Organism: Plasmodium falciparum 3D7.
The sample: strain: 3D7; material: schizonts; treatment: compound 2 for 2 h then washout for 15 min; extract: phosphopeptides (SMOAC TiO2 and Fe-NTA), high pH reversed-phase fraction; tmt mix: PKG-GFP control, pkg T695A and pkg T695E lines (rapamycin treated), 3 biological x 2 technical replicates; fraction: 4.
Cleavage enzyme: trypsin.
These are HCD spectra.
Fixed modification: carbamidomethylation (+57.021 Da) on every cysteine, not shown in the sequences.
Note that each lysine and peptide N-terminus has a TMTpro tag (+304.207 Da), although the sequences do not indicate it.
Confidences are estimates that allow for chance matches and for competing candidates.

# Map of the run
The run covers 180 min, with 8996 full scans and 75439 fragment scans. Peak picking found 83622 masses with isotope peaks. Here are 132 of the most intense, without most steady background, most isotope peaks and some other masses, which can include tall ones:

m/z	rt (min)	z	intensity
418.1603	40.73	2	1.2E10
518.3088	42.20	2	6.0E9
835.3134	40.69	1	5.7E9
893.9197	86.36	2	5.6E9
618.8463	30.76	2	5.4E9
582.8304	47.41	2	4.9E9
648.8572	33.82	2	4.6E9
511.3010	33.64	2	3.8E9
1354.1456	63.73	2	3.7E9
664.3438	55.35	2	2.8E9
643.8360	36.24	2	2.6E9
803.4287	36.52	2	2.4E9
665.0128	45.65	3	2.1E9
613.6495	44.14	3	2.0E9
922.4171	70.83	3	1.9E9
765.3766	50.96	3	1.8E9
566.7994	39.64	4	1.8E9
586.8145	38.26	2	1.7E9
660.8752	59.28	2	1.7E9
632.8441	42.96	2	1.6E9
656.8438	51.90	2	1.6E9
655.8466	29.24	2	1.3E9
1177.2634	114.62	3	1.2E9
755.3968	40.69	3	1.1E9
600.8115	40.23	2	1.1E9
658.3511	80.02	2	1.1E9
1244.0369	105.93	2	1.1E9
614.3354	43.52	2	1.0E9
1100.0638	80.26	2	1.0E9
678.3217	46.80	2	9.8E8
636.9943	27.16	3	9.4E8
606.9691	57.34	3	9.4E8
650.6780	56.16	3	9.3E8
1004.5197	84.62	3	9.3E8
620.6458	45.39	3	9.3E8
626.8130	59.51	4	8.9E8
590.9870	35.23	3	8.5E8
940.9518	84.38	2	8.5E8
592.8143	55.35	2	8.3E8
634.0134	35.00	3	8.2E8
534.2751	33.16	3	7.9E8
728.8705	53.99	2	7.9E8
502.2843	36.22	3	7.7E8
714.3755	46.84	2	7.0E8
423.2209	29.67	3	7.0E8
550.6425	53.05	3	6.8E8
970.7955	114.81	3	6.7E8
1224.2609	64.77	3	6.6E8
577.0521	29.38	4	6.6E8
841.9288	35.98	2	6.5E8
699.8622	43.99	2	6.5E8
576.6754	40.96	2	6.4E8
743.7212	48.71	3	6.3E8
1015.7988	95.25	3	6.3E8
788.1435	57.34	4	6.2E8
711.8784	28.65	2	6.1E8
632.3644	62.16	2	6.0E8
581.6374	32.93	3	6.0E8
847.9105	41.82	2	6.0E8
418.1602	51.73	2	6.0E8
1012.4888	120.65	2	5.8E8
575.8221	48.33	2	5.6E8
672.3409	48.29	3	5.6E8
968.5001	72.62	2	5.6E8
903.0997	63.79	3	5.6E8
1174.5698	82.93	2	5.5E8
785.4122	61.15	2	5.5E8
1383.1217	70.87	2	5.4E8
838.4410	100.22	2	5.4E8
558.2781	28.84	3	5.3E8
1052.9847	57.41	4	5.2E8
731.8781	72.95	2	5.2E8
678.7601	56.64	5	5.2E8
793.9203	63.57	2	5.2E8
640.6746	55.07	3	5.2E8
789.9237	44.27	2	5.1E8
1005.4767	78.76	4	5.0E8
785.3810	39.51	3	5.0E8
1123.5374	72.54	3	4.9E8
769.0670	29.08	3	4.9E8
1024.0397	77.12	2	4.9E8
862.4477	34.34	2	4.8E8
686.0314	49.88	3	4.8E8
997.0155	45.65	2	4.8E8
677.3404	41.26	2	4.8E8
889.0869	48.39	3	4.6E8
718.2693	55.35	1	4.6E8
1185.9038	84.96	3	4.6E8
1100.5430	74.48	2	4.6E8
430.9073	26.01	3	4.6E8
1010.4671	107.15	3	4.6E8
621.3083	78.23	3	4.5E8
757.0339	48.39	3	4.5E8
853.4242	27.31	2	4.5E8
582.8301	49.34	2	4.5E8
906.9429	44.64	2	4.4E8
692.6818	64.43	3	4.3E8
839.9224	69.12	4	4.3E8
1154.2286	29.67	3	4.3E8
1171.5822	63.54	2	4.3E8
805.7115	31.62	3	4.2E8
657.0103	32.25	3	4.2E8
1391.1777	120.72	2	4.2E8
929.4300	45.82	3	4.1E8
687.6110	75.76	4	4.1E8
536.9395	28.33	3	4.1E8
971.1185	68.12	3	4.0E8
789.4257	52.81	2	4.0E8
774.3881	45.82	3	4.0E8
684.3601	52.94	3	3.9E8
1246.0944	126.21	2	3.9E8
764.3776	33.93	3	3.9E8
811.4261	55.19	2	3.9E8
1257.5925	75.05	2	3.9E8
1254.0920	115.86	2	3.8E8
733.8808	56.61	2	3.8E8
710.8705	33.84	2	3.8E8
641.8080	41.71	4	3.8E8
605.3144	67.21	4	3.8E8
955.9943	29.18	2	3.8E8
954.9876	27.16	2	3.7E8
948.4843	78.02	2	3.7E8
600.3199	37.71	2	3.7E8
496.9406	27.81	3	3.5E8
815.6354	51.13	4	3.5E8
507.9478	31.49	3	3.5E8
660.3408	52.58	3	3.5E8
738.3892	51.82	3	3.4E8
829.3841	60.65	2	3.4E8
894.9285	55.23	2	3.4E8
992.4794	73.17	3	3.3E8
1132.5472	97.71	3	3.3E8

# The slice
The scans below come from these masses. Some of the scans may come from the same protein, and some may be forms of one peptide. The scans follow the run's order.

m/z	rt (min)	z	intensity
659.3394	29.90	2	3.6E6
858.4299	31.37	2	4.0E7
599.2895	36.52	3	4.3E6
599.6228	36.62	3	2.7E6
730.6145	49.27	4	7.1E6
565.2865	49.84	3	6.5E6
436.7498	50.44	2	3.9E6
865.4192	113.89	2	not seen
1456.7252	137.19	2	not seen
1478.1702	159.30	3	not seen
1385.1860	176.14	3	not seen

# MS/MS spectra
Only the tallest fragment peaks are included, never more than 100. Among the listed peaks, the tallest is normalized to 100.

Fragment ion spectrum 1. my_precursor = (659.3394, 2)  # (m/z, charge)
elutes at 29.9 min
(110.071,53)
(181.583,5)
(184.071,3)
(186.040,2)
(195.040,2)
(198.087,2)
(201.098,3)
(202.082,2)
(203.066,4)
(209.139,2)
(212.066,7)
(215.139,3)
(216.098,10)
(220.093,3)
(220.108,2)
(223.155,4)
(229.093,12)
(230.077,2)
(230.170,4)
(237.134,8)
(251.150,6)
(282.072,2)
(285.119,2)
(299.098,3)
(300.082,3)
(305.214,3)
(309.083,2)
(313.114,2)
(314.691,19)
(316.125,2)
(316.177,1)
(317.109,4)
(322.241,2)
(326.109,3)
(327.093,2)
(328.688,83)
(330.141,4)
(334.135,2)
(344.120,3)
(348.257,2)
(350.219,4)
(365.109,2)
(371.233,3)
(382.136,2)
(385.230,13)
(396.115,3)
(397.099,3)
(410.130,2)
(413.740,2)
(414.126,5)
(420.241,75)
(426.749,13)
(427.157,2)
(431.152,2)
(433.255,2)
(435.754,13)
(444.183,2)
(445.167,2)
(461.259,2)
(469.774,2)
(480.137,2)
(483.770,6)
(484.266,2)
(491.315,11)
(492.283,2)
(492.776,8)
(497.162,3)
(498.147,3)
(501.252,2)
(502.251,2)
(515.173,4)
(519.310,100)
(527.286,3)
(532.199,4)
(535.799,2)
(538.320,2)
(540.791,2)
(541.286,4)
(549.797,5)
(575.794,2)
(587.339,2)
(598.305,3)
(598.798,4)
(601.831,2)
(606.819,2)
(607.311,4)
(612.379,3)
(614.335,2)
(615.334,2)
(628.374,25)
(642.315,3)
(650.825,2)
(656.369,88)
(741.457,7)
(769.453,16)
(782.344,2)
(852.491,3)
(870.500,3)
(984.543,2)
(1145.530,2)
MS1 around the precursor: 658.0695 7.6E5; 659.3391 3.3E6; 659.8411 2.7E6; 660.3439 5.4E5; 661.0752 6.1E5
Fragment assignments:
  220.09 y2
  334.14 y3
  420.24 b1
  519.31 b2
  656.37 b3
  769.45 b4
  385.23 b4²⁺
  870.50 b5
  435.75 b5²⁺
  984.54 b6
  492.78 b6²⁺
  549.80 b7²⁺
  606.82 b8²⁺
  202.08 y2-H2O
  203.07 y2-NH3
  316.13 y3-H2O
  317.11 y3-NH3
  431.15 y4-NH3
  532.20 y5-NH3
  782.34 y7-NH3
  852.49 b5-H2O
  426.75 b5-H2O²⁺
  483.77 b6-H2O²⁺
  484.27 b6-NH3²⁺
  540.79 b7-H2O²⁺
  541.29 b7-NH3²⁺
  598.31 b8-NH3²⁺
  491.32 a2
  628.37 a3
  741.46 a4
  650.83 prec-NH3²⁺
  198.09 internal TN-H2O
  201.10 internal NN-CO
  209.14 internal VH-CO
  215.14 internal IT
  216.10 internal TN
  223.16 internal HI-CO
  229.09 internal NN
  237.13 internal VH
  251.15 internal HI
  330.14 internal TNN
  350.22 internal VHI
  444.18 internal TNNN
  110.07 immonium H
  305.21 whole tag
Matches:
* DVHITNNNS: high
From: DNA-directed RNA polymerase II subunit RPB4, putative (PF3D7_1404000, Q8IM54)

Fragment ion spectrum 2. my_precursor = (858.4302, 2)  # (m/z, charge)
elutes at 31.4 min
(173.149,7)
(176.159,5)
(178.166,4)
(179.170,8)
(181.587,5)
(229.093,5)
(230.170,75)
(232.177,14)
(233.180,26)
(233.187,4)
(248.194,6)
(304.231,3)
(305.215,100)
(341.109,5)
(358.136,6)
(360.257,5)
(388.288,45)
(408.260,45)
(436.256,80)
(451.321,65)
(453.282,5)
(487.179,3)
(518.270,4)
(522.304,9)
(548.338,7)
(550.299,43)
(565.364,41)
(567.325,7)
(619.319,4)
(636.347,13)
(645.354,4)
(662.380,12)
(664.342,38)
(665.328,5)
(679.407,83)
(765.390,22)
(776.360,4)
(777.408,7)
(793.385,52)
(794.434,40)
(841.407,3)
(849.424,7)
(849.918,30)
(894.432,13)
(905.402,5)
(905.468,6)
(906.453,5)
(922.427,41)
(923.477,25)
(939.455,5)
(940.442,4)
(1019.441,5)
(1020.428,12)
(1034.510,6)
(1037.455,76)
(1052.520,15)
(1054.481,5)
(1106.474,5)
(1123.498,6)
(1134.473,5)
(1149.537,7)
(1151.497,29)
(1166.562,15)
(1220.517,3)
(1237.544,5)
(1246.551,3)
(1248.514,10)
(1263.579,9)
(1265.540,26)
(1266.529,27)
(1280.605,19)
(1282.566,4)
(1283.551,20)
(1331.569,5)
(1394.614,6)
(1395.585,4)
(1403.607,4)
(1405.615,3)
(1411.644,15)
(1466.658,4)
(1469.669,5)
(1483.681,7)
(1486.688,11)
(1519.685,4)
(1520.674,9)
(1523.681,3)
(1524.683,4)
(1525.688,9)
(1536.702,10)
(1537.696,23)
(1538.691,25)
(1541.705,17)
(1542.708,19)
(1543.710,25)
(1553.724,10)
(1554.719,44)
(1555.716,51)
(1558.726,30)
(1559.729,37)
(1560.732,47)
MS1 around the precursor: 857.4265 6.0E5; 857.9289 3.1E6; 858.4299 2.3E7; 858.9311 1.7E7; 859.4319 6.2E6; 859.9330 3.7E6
Fragment assignments:
  451.32 y1
  565.36 y2
  679.41 y3
  794.43 y4
  923.48 y5
  1052.52 y6
  1166.56 y7
  1280.61 y8
  436.26 b1
  550.30 b2
  664.34 b3
  793.39 b4
  922.43 b5
  1037.46 b6
  1151.50 b7
  1265.54 b8
  548.34 y2-NH3
  662.38 y3-NH3
  777.41 y4-NH3
  905.47 y5-H2O
  906.45 y5-NH3
  1034.51 y6-H2O
  1149.54 y7-NH3
  1263.58 y8-NH3
  776.36 b4-NH3
  905.40 b5-NH3
  1019.44 b6-H2O
  1020.43 b6-NH3
  1134.47 b7-NH3
  1248.51 b8-NH3
  408.26 a1
  522.30 a2
  636.35 a3
  765.39 a4
  894.43 a5
  1123.50 a7
  1237.54 a8
  849.42 prec-H2O²⁺
  849.92 prec-NH3²⁺
  229.09 internal NN
  358.14 internal NNE
  487.18 internal NNEE
  305.22 whole tag
Matches:
* MNNEEDNNK: high
From: Rhoptry neck protein 12 (PF3D7_1017100, Q8IJM8)

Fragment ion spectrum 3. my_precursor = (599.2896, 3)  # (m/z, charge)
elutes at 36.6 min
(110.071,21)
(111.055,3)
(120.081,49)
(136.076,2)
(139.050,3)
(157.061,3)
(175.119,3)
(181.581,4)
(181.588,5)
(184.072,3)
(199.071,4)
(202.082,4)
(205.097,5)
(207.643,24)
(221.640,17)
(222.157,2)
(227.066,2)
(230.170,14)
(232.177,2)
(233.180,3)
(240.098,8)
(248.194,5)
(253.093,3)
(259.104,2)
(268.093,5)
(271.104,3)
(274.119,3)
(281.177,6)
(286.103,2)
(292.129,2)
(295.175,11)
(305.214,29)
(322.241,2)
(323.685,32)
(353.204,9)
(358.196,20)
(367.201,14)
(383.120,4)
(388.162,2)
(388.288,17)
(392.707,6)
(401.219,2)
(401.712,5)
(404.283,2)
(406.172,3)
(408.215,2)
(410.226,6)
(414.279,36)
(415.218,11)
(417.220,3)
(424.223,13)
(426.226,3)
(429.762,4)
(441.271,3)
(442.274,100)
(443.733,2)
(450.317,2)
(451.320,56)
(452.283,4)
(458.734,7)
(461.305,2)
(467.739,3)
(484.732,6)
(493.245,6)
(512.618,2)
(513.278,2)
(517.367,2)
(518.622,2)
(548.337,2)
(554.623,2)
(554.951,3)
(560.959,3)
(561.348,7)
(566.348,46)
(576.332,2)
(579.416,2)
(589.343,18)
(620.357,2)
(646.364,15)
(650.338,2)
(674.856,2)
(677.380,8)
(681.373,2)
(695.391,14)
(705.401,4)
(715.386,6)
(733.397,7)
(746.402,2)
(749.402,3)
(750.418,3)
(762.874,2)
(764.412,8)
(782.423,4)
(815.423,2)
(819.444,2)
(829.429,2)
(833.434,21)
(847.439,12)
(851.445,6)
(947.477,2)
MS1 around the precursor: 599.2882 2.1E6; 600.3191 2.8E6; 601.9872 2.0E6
Fragment assignments:
  451.32 y1
  566.35 y2
  695.39 y3
  782.42 y4
  442.27 b1
  221.64 b1²⁺
  589.34 b2
  295.18 b2²⁺
  646.36 b3
  323.69 b3²⁺
  733.40 b4
  367.20 b4²⁺
  847.44 b5
  424.22 b5²⁺
  548.34 y2-H2O
  677.38 y3-H2O
  764.41 y4-H2O
  851.45 y5-H3PO4
  426.23 y5-H3PO4²⁺
  715.39 b4-H2O
  358.20 b4-H2O²⁺
  829.43 b5-H2O
  415.22 b5-H2O²⁺
  458.73 b6-H3PO4²⁺
  414.28 a1
  561.35 a2
  705.40 a4
  819.44 a5
  184.07 internal SN-H2O
  202.08 internal SN
  205.10 internal FG
  259.10 internal GSN
  274.12 internal FGS-H2O
  292.13 internal FGS
  406.17 internal FGSN
  110.07 immonium H
  120.08 immonium F
  305.21 whole tag
Matches:
* HFGSNS[+79.9663]SEDK: fairly high
* HFGSNSS[+79.9663]EDK: very low
Too few site-determining ions to place the modification firmly.
From: Rhoptry neck protein 12 (PF3D7_1017100, Q8IJM8)

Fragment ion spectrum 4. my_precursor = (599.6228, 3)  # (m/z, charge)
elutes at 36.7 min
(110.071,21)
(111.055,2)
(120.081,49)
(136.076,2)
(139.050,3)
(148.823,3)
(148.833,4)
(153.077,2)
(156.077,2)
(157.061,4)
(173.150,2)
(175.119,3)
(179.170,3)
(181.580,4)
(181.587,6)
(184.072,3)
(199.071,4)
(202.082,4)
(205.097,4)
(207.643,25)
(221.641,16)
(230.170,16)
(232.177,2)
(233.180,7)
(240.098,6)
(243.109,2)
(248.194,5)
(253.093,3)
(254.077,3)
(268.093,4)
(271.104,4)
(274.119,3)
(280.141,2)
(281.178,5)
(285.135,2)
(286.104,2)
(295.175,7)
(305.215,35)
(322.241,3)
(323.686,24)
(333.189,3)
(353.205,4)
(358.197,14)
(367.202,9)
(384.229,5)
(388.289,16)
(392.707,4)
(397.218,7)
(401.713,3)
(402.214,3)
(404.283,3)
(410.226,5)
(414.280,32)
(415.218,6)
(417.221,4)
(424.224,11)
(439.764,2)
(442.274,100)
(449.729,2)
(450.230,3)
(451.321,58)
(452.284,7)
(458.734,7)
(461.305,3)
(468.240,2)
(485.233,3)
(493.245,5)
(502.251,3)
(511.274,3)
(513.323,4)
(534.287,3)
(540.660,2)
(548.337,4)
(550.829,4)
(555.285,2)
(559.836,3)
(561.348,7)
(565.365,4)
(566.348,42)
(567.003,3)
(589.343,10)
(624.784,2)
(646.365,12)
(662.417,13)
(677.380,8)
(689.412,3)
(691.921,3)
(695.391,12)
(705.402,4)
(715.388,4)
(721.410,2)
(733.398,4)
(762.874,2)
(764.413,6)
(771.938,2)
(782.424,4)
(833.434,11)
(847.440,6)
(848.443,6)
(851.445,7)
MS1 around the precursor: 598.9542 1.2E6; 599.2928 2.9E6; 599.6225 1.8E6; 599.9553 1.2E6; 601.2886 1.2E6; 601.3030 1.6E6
Fragment assignments:
  451.32 y1
  566.35 y2
  695.39 y3
  782.42 y4
  442.27 b1
  221.64 b1²⁺
  589.34 b2
  295.18 b2²⁺
  646.37 b3
  323.69 b3²⁺
  733.40 b4
  367.20 b4²⁺
  847.44 b5
  424.22 b5²⁺
  548.34 y2-H2O
  677.38 y3-H2O
  764.41 y4-H2O
  851.45 y5-H3PO4
  715.39 b4-H2O
  358.20 b4-H2O²⁺
  415.22 b5-H2O²⁺
  458.73 b6-H3PO4²⁺
  502.25 b7-H3PO4²⁺
  414.28 a1
  561.35 a2
  705.40 a4
  184.07 internal SN-H2O
  202.08 internal SN
  205.10 internal FG
  110.07 immonium H
  120.08 immonium F
  305.22 whole tag
  848.44 b5 13C
Matches:
* HFGSNS[+79.9663]SEDK as its M+1 isotope: fairly high
From: Rhoptry neck protein 12 (PF3D7_1017100, Q8IJM8)

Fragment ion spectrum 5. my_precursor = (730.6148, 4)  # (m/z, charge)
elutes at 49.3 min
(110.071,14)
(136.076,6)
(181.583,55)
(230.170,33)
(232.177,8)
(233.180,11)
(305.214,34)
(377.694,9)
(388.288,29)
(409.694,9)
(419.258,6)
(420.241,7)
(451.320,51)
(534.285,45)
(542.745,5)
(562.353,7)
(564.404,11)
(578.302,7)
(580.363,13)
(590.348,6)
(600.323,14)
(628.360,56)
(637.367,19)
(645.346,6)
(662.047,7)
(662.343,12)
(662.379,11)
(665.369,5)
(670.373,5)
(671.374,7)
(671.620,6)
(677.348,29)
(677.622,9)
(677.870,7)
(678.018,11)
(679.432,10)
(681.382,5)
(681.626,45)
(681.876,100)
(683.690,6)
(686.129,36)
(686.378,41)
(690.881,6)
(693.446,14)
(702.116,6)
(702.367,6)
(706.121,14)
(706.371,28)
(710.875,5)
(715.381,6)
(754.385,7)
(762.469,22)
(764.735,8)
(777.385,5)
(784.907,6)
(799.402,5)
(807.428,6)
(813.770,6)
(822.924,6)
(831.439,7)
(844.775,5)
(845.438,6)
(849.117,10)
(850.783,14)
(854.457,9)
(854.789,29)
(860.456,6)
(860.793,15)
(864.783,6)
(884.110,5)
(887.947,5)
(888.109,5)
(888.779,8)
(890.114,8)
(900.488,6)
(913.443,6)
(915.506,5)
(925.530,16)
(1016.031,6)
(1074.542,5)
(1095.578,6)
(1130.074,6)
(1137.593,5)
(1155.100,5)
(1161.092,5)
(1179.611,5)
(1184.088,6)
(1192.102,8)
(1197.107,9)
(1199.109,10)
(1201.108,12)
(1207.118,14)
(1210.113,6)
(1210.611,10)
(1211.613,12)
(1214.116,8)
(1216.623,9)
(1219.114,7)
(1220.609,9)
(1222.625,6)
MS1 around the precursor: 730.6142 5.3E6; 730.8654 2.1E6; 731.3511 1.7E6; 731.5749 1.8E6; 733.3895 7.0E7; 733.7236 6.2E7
Fragment assignments:
  451.32 y1
  580.36 y2
  693.45 y3
  419.26 b1
  534.29 b2
  662.34 b3
  799.40 b4
  913.44 b5
  562.35 y2-H2O
  762.47 y4-H3PO4
  925.53 y5-H3PO4
  706.12 prec-H3PO4⁴⁺
  110.07 immonium H
  136.08 immonium Y
  305.21 whole tag
  706.37 prec-H3PO4⁴⁺ 13C
Matches:
* NDQHNNRKNS[+79.9663]YS[+79.9663]LEK: fairly high
From: Helicase-associated domain-containing protein (PF3D7_1475200, Q8IK86)

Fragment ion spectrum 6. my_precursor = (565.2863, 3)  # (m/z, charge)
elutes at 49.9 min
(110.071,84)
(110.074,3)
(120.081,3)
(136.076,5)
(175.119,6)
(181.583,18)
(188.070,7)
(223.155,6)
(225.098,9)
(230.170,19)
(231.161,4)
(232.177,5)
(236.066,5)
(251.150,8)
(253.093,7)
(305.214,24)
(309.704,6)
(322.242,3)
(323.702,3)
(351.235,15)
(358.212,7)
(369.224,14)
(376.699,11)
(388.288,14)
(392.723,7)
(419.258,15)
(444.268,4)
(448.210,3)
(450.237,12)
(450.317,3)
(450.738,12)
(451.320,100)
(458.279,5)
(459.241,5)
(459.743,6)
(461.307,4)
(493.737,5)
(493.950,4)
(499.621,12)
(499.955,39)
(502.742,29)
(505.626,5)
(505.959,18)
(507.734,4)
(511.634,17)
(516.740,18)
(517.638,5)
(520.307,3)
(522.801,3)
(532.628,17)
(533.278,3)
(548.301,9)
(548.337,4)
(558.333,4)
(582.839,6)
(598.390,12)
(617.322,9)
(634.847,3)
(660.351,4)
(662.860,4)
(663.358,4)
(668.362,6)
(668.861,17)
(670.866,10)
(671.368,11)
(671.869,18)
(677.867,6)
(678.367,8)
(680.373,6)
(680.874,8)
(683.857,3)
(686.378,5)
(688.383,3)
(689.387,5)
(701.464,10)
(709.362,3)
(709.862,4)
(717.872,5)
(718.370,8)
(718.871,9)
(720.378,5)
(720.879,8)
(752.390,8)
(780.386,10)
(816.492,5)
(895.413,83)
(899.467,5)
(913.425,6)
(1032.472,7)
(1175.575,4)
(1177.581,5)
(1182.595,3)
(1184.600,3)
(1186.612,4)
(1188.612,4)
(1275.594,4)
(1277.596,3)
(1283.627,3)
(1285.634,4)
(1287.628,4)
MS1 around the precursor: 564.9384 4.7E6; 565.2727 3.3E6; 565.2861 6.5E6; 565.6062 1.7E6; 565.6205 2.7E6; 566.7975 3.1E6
Fragment assignments:
  451.32 y1
  701.46 y3
  351.24 y3²⁺
  816.49 y4
  1275.59 y7
  419.26 b1
  548.30 b2
  617.32 b3-H3PO4
  780.39 b4-H3PO4
  895.41 b5-H3PO4
  1032.47 b6-H3PO4
  516.74 b6-H3PO4²⁺
  520.31 a2
  532.63 prec-H3PO4³⁺
  110.07 immonium H
  136.08 immonium Y
  305.21 whole tag
Matches:
* NES[+79.9663]YDHLK: high
From: Helicase-associated domain-containing protein (PF3D7_1475200, Q8IK86)

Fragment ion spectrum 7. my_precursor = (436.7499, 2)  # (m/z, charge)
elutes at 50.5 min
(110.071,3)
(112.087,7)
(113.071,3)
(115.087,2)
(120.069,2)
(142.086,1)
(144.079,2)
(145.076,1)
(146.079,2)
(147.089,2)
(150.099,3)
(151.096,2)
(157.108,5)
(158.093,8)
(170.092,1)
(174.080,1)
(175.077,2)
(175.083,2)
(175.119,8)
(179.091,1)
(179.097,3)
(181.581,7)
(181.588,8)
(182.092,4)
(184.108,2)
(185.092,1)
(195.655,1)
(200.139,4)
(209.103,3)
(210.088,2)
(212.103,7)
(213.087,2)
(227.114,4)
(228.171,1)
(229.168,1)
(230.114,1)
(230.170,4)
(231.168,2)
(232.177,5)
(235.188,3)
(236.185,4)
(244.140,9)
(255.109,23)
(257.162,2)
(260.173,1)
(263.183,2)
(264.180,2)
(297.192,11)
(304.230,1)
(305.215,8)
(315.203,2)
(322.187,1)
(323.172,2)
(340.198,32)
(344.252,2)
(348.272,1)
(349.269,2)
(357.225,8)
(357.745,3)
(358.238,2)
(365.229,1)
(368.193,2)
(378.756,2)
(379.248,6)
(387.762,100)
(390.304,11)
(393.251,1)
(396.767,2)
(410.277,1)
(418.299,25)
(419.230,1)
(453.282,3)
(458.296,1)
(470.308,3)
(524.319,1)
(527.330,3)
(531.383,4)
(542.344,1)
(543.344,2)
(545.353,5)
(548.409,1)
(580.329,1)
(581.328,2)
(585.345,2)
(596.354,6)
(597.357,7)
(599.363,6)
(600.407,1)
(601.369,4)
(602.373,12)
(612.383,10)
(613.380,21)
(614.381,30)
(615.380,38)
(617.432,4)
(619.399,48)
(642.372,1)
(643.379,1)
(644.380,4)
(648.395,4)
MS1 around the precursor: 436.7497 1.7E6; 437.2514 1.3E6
Fragment assignments: no assignments
Matches: no reliable match

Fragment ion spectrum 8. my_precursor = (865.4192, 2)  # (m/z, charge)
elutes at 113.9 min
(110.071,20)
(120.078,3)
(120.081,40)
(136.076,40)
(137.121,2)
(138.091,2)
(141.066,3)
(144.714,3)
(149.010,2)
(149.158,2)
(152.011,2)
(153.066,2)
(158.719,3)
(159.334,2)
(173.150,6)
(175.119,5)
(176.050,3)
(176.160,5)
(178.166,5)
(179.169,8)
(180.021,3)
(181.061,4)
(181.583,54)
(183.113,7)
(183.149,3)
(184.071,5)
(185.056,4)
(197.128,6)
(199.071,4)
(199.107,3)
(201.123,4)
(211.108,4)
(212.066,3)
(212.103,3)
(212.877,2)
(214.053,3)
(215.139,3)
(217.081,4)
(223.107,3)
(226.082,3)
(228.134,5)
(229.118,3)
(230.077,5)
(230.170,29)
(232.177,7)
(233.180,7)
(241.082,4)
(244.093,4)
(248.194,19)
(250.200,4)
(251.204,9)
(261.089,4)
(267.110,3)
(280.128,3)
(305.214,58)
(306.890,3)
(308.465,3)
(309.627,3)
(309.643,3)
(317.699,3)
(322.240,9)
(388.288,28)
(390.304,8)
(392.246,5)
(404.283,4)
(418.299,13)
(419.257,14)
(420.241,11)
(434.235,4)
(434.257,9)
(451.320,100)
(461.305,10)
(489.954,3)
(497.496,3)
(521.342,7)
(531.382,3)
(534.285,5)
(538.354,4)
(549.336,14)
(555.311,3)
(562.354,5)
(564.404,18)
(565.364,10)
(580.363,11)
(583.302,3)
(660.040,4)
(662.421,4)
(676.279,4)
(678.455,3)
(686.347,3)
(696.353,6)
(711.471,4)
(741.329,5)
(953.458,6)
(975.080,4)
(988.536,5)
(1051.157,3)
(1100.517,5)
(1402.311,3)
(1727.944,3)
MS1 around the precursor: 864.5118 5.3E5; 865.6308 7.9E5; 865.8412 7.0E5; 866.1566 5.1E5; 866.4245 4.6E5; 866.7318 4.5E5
Fragment assignments: no assignments
Matches: unassigned

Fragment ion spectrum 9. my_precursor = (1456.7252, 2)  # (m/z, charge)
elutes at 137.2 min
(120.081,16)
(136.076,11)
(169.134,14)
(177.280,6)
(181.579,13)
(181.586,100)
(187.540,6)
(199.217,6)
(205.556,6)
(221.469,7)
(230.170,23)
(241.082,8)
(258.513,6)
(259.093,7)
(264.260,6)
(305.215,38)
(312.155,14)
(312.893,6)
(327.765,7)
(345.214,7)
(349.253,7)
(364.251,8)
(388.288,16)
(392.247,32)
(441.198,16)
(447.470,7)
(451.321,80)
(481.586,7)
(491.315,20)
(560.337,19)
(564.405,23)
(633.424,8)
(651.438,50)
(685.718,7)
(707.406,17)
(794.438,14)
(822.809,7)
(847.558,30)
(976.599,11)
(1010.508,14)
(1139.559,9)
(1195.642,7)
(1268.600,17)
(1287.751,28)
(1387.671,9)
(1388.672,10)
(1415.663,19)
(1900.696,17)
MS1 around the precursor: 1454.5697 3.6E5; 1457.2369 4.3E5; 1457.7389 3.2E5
Fragment assignments: no assignments
Matches: none found

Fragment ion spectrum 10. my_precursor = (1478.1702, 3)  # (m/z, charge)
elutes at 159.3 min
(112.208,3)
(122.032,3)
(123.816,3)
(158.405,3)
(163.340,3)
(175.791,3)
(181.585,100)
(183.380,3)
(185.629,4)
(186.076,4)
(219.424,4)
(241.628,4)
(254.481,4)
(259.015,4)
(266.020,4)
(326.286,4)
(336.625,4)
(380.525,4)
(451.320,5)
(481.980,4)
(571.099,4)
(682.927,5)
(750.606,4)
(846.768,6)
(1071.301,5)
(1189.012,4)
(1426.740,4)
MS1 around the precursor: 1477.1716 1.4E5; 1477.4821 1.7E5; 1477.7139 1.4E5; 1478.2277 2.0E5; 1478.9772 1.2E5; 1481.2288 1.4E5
Fragment assignments: no assignments
Matches: no reliable match

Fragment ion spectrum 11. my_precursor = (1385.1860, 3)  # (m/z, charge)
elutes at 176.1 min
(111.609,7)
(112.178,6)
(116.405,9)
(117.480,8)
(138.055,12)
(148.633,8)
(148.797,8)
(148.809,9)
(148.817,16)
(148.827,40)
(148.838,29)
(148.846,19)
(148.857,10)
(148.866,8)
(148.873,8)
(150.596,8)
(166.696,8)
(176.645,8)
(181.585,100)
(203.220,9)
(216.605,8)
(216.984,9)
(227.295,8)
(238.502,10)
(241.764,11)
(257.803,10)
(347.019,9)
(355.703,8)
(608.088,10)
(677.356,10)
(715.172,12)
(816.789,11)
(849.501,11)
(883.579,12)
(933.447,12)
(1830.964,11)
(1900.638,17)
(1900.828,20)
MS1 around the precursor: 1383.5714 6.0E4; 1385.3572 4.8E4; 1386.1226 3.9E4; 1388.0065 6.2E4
Fragment assignments: no assignments
Matches: no confident match

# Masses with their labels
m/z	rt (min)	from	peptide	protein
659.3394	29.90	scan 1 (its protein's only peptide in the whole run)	DVHITNNNS	DNA-directed RNA polymerase II subunit RPB4, putative (Q8IM54) (rests on one peptide)
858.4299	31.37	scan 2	MNNEEDNNK	Rhoptry neck protein 12 (Q8IJM8)
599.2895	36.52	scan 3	HFGSNS[+79.9663]SEDK (site uncertain)	Rhoptry neck protein 12 (Q8IJM8)
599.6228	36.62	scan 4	HFGSNS[+79.9663]SEDK as its M+1 isotope	Rhoptry neck protein 12 (Q8IJM8)
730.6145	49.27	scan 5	NDQHNNRKNS[+79.9663]YS[+79.9663]LEK	Helicase-associated domain-containing protein (Q8IK86)
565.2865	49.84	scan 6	NES[+79.9663]YDHLK	Helicase-associated domain-containing protein (Q8IK86)
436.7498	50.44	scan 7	no label	-
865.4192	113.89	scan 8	no label	-
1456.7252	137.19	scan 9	no label	-
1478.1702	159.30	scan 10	no label	-
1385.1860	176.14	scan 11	no label	-

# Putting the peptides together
- Scans 2, 3 and 4: 2 peptides of Rhoptry neck protein 12 (PF3D7_1017100, Q8IJM8). These scans cover residues 74-82 and 99-108 of its 310 residues.
- Scans 5 and 6: 2 peptides of Helicase-associated domain-containing protein (PF3D7_1475200, Q8IK86). These scans cover residues 306-313 and 326-340 of its 961 residues.